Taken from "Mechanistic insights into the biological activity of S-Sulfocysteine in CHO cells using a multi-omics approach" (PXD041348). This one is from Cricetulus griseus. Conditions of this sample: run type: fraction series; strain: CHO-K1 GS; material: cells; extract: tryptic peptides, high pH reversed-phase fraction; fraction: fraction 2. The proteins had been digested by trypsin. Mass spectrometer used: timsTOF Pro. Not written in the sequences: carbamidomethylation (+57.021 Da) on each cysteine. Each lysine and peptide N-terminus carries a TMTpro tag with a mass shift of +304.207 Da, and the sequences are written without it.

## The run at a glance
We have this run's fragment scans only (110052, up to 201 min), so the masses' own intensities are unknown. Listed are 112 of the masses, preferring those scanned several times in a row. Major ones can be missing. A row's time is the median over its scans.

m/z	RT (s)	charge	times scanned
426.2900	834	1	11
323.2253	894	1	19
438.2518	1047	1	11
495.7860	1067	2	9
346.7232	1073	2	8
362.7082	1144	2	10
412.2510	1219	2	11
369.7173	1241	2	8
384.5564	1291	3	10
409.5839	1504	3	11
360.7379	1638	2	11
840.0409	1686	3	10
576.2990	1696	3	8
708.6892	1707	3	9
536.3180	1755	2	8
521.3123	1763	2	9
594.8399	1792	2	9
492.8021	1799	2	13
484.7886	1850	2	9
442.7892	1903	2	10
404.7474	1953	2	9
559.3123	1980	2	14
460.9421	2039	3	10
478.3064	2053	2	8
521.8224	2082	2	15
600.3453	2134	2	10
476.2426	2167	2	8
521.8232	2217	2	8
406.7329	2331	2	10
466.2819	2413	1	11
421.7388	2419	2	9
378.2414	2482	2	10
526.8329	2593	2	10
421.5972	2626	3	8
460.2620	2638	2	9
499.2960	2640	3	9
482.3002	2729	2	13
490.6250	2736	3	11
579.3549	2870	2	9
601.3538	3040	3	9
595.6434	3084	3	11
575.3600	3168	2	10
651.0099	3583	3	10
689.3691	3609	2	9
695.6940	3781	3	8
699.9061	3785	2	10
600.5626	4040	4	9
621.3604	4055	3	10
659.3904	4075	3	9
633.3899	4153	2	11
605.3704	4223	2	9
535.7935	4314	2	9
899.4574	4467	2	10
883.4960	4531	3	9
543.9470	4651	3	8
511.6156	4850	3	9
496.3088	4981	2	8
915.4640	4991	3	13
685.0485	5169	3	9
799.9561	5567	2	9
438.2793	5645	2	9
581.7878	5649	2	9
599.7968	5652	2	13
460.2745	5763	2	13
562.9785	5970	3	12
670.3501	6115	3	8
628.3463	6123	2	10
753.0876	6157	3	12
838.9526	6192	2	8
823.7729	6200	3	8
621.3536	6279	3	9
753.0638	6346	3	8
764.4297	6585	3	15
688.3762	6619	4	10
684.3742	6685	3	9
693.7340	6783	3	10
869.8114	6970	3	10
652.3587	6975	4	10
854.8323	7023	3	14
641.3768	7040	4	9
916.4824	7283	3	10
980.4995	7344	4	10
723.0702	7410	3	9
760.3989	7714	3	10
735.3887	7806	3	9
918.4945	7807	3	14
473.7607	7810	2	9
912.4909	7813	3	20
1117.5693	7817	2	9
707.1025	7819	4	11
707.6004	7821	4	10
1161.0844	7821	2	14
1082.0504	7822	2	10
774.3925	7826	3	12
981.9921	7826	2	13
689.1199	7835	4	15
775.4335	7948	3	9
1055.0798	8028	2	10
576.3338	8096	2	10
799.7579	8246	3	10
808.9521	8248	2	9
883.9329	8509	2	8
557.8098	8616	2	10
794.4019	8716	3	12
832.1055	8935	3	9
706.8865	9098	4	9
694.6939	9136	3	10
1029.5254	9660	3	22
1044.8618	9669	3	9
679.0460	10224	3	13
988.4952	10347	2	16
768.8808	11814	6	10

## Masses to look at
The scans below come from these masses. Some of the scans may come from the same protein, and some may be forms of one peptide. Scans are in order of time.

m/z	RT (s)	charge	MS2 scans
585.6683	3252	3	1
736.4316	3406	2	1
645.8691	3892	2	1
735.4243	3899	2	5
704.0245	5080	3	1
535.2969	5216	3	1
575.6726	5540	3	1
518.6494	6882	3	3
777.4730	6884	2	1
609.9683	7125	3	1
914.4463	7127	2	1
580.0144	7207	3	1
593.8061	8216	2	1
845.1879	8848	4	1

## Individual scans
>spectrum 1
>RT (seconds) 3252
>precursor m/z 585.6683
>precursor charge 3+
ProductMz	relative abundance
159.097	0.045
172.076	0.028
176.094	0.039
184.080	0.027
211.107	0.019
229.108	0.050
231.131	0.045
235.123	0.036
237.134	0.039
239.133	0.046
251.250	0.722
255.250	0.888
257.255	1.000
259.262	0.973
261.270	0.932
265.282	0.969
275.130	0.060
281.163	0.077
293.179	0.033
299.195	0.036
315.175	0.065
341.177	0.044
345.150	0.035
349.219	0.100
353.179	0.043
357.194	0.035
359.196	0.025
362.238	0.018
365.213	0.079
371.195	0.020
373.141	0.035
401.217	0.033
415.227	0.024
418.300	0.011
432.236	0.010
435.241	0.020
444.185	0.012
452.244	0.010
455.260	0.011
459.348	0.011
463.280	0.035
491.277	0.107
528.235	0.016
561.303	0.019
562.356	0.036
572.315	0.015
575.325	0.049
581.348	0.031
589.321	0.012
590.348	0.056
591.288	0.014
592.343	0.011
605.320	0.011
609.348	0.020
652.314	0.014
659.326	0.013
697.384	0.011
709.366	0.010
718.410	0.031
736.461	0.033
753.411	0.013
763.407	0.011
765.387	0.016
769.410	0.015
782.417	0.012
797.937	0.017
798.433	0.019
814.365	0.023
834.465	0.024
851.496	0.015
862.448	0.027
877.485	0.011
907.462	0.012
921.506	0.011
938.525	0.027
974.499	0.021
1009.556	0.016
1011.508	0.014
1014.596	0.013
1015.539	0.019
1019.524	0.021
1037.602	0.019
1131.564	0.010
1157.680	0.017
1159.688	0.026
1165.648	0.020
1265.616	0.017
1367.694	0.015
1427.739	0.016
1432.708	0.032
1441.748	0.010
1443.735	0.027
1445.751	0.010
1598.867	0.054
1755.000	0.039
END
Candidate: GEVQVSDKER (prob. 90%)
Assigned peaks: b1 at 362.238, a2 at 463.280, b2 at 491.277, a3 at 562.356, b3 at 590.348, y9++ at 697.384, b4 at 718.410, y3 at 736.461, b9-NH3++ at 782.417, y4-NH3 at 834.465, y4 at 851.496, y5-NH3 at 921.506, y5 at 938.525, b7 at 1019.524, y6 at 1037.602, y7 at 1165.648, prec at 1755.000

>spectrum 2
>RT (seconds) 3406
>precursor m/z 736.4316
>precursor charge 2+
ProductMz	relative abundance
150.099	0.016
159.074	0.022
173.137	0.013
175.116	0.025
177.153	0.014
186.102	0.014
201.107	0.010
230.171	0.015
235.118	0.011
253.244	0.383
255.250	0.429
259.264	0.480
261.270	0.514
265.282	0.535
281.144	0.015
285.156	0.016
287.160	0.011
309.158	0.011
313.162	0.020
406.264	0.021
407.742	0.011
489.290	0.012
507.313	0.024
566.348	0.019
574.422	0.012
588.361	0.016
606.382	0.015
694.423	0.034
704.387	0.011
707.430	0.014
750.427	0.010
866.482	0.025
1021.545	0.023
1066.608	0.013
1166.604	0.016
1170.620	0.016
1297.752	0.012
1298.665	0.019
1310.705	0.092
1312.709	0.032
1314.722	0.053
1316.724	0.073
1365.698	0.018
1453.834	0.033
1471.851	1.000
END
Candidate: TTVTAQDK (prob. 90%)
Assigned peaks: b1 at 406.264, b2 at 507.313, y2 at 566.348, b3-H2O at 588.361, b3 at 606.382, b4 at 707.430, y5 at 866.482, b7 at 1021.545, y7 at 1066.608

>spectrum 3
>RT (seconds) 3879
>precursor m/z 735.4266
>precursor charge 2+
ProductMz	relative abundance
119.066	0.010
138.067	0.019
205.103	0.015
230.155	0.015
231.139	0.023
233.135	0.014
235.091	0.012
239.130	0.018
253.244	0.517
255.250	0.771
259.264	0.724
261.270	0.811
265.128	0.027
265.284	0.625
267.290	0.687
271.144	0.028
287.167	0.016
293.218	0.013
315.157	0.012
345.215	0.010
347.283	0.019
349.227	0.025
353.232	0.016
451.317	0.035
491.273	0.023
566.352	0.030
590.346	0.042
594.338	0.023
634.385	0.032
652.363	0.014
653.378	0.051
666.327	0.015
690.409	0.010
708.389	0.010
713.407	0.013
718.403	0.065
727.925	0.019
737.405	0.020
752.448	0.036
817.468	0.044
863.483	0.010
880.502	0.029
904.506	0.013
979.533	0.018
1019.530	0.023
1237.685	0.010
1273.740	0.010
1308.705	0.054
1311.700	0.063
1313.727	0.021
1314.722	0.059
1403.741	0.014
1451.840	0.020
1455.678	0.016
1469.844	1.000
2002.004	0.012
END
Compared with scan 1, this peptide measures about 285.14 Da lighter. Recurring here: scan 1's b2, b3, b4 and b7. Shifted by that mass: scan 1's y3 to 451.317 (y1 here), y4 to 566.352 (y2 here), y5 to 653.378 (y3 here), y6 to 752.448 (y4 here), y7 to 880.502 (y5 here).
Candidate: GEVQVSDK (prob. 90%)
Assigned peaks: y1 at 451.317, b2 at 491.273, y2 at 566.352, b3 at 590.346, y3 at 653.378, a4 at 690.409, b4 at 718.403, y4 at 752.448, b5 at 817.468, y5-NH3 at 863.483, y5 at 880.502, b6 at 904.506, b7 at 1019.530, prec at 1469.844

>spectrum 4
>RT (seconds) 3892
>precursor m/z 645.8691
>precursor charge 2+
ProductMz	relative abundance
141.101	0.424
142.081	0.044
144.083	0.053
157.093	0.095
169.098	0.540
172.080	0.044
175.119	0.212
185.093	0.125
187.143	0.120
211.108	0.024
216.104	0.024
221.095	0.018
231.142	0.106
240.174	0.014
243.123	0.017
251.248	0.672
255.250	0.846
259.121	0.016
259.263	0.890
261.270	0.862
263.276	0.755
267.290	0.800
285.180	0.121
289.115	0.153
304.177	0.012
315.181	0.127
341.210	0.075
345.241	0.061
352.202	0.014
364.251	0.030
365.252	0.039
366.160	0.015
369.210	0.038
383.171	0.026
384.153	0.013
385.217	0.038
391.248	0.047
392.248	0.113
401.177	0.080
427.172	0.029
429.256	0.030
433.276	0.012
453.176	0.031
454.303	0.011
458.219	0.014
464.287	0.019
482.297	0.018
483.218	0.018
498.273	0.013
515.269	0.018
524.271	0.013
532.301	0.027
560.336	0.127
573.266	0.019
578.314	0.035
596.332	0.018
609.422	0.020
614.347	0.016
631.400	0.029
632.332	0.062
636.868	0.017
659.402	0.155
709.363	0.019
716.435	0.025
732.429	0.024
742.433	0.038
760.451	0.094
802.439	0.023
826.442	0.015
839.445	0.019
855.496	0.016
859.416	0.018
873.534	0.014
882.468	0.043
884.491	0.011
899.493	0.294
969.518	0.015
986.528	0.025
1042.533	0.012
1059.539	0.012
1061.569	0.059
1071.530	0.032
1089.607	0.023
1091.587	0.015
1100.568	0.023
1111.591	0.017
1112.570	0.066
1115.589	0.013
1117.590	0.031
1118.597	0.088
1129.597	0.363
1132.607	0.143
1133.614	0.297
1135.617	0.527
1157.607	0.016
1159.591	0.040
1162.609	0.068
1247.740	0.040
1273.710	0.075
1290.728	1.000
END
Candidate: SPAVTLNER (prob. 90%)
Assigned peaks: y1 at 175.119, a1 at 364.251, b1 at 392.248, y3-NH3 at 401.177, b3 at 560.336, y5 at 632.332, prec-H2O++ at 636.868, b4 at 659.402, b5-H2O at 742.433, b5 at 760.451, y7 at 802.439, b6 at 873.534, y8-NH3 at 882.468, y8 at 899.493, prec at 1290.728

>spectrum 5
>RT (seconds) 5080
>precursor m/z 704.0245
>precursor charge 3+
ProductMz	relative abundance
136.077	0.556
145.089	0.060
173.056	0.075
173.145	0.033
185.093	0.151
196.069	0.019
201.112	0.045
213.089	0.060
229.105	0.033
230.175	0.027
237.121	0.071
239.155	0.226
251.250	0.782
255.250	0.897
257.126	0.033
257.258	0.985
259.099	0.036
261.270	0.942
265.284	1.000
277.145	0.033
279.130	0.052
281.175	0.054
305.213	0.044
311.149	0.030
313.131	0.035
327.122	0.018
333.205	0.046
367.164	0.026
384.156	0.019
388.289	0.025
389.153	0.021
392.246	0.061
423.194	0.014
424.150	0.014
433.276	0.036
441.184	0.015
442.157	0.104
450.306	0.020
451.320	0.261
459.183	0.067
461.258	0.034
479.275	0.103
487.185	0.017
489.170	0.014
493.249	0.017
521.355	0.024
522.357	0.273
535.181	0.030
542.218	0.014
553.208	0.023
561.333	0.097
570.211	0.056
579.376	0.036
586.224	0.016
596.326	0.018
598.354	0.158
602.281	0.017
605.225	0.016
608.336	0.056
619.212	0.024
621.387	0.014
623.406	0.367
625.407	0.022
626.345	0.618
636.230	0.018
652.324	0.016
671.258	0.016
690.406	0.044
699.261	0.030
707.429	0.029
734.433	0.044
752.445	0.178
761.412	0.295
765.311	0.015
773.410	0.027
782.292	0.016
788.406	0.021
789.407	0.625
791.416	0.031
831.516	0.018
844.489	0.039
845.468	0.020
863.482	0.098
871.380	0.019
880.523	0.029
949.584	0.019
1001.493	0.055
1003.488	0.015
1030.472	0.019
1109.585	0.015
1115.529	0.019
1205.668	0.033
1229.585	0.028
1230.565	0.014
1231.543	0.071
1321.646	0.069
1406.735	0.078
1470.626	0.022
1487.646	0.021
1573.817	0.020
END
Candidate: SSFYPDGGDQETAK (prob. 99%)
Assigned peaks: Y immonium at 136.077, cleaved tag at 305.213, b1 at 392.246, PDGGD internal at 442.157, y1 at 451.320, b2 at 479.275, y2 at 522.357, PDGGDQ internal at 570.211, a3 at 598.354, b3-H2O at 608.336, y3 at 623.406, b3 at 626.345, y10-H2O++ at 652.324, y4-H2O at 734.433, y4 at 752.445, a4 at 761.412, b4 at 789.407, y5-NH3 at 863.482, y5 at 880.523, b6 at 1001.493, y8 at 1109.585, b8 at 1115.529, b9 at 1230.565, y10 at 1321.646, b11-NH3 at 1470.626, b11 at 1487.646

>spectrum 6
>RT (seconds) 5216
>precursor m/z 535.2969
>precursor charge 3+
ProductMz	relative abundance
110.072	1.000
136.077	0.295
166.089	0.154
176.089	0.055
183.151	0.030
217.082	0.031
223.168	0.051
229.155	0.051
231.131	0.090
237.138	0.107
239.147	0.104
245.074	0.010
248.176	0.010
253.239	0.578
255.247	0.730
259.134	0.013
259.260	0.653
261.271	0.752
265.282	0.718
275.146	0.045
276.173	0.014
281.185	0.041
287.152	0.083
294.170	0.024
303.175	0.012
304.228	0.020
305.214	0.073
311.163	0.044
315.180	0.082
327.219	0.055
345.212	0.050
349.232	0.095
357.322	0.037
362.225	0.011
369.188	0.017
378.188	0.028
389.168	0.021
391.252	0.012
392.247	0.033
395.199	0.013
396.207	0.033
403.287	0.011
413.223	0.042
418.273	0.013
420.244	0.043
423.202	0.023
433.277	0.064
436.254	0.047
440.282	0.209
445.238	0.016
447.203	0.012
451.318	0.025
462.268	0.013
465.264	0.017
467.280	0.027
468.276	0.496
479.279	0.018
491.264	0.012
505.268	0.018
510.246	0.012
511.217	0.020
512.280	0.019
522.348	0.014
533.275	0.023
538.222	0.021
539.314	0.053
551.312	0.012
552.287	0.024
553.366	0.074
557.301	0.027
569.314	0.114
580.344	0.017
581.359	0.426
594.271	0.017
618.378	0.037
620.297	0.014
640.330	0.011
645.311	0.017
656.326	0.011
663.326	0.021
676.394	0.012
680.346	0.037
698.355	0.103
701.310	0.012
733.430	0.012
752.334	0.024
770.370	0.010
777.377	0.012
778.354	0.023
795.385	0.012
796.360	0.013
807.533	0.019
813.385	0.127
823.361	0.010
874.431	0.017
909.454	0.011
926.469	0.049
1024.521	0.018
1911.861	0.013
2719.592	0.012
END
Candidate: YLPLDEGVHTR (prob. 99%)
Assigned peaks: H immonium at 110.072, Y immonium at 136.077, cleaved tag at 305.214, GVHT internal at 395.199, y3 at 413.223, a1 at 440.282, b1 at 468.276, y5-NH3 at 552.287, a2 at 553.366, y5 at 569.314, b2 at 581.359, y6-H2O at 680.346, y6 at 698.355, y7-NH3 at 796.360, y7 at 813.385, y8 at 926.469

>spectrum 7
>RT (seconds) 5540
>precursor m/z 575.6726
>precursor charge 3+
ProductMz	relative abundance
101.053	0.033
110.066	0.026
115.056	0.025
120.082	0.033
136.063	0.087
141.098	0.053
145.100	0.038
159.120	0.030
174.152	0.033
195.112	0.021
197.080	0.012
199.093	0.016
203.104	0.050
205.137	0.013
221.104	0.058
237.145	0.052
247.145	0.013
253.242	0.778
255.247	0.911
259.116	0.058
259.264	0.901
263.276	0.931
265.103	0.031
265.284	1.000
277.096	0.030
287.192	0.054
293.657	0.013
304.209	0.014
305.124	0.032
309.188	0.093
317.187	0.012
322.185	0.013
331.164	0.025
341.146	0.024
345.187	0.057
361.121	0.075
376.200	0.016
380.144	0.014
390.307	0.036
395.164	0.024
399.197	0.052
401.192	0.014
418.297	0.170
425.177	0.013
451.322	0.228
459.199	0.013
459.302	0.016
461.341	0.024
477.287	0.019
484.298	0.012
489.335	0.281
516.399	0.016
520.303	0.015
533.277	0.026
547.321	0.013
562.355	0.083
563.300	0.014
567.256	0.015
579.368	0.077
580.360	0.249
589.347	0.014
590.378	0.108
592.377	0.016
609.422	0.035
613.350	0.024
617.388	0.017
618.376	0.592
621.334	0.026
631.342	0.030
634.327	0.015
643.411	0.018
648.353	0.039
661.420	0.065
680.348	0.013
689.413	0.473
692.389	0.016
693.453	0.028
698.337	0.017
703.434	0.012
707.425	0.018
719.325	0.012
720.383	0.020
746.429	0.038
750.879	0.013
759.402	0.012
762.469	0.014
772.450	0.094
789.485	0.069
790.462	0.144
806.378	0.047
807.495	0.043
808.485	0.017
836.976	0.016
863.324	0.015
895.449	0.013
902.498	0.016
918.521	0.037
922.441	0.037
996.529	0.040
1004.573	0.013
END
Candidate: LAEATQNIEK (prob. 99%)
Assigned peaks: a1 at 390.307, b1 at 418.297, y1 at 451.322, a2 at 461.341, b2 at 489.335, y2-H2O at 562.355, y2 at 580.360, a3 at 590.378, b3 at 618.376, a4 at 661.420, b4 at 689.413, y3 at 693.453, a5 at 762.469, b5-H2O at 772.450, y4-H2O at 789.485, b5 at 790.462, y4 at 807.495, b6 at 918.521

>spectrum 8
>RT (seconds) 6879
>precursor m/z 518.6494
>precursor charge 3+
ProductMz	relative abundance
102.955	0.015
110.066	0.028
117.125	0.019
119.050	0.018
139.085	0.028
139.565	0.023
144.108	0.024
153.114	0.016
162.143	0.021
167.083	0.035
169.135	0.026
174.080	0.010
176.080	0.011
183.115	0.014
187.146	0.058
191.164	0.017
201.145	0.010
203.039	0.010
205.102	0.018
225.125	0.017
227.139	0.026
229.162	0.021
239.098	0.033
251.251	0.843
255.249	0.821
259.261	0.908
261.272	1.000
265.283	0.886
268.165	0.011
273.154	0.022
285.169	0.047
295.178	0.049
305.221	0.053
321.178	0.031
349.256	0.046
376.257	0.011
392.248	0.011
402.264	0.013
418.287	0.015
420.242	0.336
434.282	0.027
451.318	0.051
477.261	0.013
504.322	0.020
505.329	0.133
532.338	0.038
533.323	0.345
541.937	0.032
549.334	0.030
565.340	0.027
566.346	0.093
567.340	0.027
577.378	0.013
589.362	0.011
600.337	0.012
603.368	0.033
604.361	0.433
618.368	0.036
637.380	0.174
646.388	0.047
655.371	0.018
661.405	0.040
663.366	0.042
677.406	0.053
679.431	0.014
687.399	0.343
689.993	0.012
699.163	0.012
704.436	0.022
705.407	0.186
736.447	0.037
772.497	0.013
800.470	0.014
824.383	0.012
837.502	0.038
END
Candidate: DIATIVADK (prob. 99%)
Assigned peaks: a1 at 392.248, b1 at 420.242, y1 at 451.318, a2 at 505.329, b2 at 533.323, y2 at 566.346, b3 at 604.361, y3 at 637.380, b4-H2O at 687.399, b4 at 705.407, y4 at 736.447, b5-H2O at 800.470

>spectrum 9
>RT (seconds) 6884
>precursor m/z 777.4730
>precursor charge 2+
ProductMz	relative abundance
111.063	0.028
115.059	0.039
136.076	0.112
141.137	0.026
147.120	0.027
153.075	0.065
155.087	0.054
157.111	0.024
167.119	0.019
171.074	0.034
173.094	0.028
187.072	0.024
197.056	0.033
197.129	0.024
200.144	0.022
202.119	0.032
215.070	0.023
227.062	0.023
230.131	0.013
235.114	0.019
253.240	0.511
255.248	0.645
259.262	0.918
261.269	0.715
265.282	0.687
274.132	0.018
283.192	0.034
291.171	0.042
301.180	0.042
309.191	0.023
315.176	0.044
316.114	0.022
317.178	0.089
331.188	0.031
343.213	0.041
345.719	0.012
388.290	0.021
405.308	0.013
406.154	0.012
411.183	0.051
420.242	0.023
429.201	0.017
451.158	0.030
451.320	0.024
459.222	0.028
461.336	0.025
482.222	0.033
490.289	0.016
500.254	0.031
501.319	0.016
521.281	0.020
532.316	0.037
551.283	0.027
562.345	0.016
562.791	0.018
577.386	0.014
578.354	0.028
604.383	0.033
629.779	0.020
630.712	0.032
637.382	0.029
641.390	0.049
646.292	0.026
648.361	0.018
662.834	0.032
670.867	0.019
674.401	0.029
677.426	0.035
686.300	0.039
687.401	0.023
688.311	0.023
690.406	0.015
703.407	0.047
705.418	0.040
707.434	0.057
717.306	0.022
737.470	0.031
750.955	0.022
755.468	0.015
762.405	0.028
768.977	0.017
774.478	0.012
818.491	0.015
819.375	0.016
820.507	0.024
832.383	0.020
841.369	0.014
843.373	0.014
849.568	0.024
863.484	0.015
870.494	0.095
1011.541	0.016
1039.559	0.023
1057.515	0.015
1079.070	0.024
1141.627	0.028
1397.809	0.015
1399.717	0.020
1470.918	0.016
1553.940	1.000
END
The same neutral mass as scan 8, in a different charge state and at about the same time. Shared peaks include that scan's b1, b4, y1 and y3.
Candidate: DIATIVADK (prob. 90%)
Assigned peaks: b1 at 420.242, y1 at 451.320, y3 at 637.382, b4-H2O at 687.401, b4 at 705.418, b5 at 818.491, prec at 1553.940

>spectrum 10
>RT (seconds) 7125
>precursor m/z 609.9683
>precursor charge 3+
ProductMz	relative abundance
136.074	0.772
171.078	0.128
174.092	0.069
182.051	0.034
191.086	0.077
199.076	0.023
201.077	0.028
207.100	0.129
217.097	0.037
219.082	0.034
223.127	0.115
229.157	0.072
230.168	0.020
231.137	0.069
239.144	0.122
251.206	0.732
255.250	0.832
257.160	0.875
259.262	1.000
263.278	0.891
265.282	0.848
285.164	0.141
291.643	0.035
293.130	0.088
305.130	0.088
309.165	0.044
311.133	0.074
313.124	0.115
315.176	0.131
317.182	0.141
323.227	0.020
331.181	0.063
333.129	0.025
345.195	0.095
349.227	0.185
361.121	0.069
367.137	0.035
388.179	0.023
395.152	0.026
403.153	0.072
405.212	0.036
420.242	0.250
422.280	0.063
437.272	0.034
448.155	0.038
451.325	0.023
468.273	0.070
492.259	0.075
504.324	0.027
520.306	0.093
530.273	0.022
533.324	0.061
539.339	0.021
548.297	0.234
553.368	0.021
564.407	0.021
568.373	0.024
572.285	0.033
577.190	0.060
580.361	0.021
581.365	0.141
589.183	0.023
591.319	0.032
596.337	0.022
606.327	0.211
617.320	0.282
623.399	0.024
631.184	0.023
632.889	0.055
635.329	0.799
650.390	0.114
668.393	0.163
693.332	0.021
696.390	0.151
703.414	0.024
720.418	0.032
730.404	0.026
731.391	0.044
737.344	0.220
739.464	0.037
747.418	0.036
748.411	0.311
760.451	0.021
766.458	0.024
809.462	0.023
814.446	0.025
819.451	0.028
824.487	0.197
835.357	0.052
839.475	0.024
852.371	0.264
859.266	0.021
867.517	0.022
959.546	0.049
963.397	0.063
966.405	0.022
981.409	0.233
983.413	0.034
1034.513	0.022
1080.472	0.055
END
Candidate: DQSLVEDMNSMVR (prob. 99%)
Assigned peaks: y2-NH3 at 257.160, b1 at 420.242, y4 at 492.259, a2 at 520.306, b2 at 548.297, b3-H2O at 617.320, b3 at 635.329, a4 at 720.418, b4-H2O at 730.404, b4-NH3 at 731.391, y6 at 737.344, b4 at 748.411, y7 at 852.371, y8-H2O at 963.397, y8 at 981.409, y9 at 1080.472

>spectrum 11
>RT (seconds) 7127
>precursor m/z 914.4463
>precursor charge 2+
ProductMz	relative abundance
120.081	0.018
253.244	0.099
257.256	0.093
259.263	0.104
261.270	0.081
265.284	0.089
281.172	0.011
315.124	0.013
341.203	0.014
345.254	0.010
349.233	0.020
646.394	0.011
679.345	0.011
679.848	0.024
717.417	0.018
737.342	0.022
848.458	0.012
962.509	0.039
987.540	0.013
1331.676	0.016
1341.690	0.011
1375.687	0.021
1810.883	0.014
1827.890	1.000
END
Candidate: DQSLVEDMNSMVR (prob. 60%)
Assigned peaks: y6 at 737.342, prec at 1827.890

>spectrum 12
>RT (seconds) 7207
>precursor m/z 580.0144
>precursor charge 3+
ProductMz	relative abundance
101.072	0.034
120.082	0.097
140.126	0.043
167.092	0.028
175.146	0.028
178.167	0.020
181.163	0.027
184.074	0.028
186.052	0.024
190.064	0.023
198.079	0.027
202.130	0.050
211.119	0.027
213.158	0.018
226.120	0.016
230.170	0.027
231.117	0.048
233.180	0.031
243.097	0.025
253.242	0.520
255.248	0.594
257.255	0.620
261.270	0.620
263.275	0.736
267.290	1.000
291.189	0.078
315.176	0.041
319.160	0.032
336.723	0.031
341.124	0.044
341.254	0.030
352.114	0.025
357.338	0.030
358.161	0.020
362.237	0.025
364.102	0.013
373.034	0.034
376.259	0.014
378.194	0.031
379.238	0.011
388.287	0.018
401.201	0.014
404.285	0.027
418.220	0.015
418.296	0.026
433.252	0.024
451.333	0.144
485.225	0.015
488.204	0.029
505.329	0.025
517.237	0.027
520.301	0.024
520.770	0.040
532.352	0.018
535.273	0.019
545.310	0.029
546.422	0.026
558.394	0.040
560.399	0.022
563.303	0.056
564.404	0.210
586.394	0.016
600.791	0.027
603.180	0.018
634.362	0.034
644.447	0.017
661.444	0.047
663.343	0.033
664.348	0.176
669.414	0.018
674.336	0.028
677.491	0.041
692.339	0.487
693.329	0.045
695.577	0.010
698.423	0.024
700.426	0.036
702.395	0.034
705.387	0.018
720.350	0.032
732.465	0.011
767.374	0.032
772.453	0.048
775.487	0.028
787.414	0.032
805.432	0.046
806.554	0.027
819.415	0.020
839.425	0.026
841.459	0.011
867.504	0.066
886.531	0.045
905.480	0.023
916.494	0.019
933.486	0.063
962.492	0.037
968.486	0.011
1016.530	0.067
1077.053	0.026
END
Candidate: EEELQQILK (prob. 90%)
Assigned peaks: Q immonium at 101.072, b2 at 563.303, y2 at 564.404, a3 at 664.348, b3-H2O at 674.336, y3 at 677.491, b3 at 692.339, b4-H2O at 787.414, b4 at 805.432, b5 at 933.486

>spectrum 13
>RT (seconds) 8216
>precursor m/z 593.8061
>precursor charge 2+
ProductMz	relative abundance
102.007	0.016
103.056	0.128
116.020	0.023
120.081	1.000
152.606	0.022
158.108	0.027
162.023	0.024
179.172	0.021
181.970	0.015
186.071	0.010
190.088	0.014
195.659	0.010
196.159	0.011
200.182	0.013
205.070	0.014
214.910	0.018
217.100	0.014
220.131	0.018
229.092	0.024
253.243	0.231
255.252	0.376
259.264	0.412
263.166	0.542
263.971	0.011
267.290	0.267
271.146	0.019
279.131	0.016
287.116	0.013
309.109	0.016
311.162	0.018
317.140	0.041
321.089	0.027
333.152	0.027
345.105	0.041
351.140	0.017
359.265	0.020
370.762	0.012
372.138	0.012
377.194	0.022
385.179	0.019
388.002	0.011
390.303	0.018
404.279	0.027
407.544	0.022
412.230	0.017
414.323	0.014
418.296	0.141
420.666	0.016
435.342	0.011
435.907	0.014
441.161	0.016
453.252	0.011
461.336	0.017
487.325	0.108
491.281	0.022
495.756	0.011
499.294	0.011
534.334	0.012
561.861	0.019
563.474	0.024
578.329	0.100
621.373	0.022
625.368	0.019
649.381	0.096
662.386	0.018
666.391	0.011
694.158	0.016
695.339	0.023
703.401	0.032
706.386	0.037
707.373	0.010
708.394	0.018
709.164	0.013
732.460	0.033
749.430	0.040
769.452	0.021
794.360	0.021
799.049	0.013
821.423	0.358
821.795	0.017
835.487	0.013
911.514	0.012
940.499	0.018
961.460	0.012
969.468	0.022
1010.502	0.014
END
Candidate: ICAGDFSL (prob. 80%)
Assigned peaks: F immonium at 120.081, a1 at 390.303, b1 at 418.296, b2 at 578.329, a3 at 621.373, b4 at 706.386, b5 at 821.423

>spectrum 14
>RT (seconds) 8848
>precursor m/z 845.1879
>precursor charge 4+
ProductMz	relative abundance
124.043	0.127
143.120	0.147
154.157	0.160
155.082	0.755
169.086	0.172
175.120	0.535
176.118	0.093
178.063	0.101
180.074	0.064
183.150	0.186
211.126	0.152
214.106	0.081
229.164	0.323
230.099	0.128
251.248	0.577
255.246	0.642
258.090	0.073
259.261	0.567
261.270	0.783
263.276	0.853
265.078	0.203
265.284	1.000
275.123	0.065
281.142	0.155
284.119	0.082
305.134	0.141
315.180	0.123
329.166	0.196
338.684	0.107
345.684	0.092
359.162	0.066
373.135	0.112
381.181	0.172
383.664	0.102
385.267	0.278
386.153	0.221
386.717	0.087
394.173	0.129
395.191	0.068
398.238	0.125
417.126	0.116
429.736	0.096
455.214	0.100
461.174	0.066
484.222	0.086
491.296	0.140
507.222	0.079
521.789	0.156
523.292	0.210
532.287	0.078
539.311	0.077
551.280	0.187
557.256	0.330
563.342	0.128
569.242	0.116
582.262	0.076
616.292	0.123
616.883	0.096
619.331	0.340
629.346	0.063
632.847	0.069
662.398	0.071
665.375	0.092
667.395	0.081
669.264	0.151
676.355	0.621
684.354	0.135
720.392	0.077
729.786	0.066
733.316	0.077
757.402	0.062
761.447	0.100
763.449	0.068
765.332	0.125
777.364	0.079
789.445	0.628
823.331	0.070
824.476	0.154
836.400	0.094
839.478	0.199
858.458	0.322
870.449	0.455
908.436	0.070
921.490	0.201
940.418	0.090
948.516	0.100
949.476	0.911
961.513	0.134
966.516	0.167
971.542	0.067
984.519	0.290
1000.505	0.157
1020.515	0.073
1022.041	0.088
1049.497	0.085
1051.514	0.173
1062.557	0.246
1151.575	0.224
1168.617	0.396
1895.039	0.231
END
Candidate: DAQGLCIPCQPGEPGLLVGQINQQDPLR (prob. 90%)
Assigned peaks: y1 at 175.120, PGEP internal at 381.181, PCQ internal at 386.153, LVGQ internal at 398.238, PGEPGL internal at 551.280, b3 at 619.331, PCQPGE internal at 669.264, b4 at 676.355, a5 at 761.447, b5 at 789.445, y15++ at 824.476, y7 at 870.449, b6 at 949.476, y8-NH3 at 966.516, b7 at 1062.557, y10-NH3 at 1151.575, y10 at 1168.617

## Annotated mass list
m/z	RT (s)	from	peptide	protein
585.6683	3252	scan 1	GEVQVSDKER	Ribosome maturation protein SBDS (A0A061I685)
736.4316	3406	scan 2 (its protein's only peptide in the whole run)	TTVTAQDK	Vasn (rests on one peptide)
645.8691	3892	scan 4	SPAVTLNER	Bcl-2-associated transcription factor 1-like isoform X2 (A0A9J7G3Q4)
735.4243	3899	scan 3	GEVQVSDK	Ribosome maturation protein SBDS (A0A061I685)
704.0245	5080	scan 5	SSFYPDGGDQETAK	Bcl-2-associated transcription factor 1-like isoform X2 (A0A9J7G3Q4)
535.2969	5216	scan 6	YLPLDEGVHTR	long-chain-fatty-acid--CoA ligase (A0A061IIX3)
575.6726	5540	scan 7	LAEATQNIEK	Fnbp1
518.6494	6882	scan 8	DIATIVADK	Ribosome maturation protein SBDS (A0A061I685)
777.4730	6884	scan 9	DIATIVADK	Ribosome maturation protein SBDS (A0A061I685)
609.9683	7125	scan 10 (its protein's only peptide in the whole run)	DQSLVEDMNSMVR	Plbd2 (rests on one peptide)
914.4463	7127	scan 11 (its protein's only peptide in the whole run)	DQSLVEDMNSMVR (uncertain)	Plbd2, if the peptide is right (rests on one peptide)
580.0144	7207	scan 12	EEELQQILK	Mnat1
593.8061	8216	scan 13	ICAGDFSL (uncertain)	long-chain-fatty-acid--CoA ligase (A0A061IIX3), if the peptide is right
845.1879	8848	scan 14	DAQGLCIPCQPGEPGLLVGQINQQDPLR	long-chain-fatty-acid--CoA ligase (A0A061IIX3)

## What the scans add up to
- Scans 1, 3, 8 and 9: 3 peptides of Ribosome maturation protein SBDS (H671_4g12655, A0A061I685). These scans cover residues 99-108 and 118-126 of its 258 residues.
- Scans 4 and 5: 2 peptides of Bcl-2-associated transcription factor 1-like isoform X2 (LOC100764824, A0A9J7G3Q4). These scans cover residues 318-331 and 622-630 of its 920 residues.
- Scans 6 and 14: 2 peptides of long-chain-fatty-acid--CoA ligase (H671_1g2648, A0A061IIX3). These scans cover residues 489-516 and 683-693 of its 701 residues. Scan 13 may belong here too.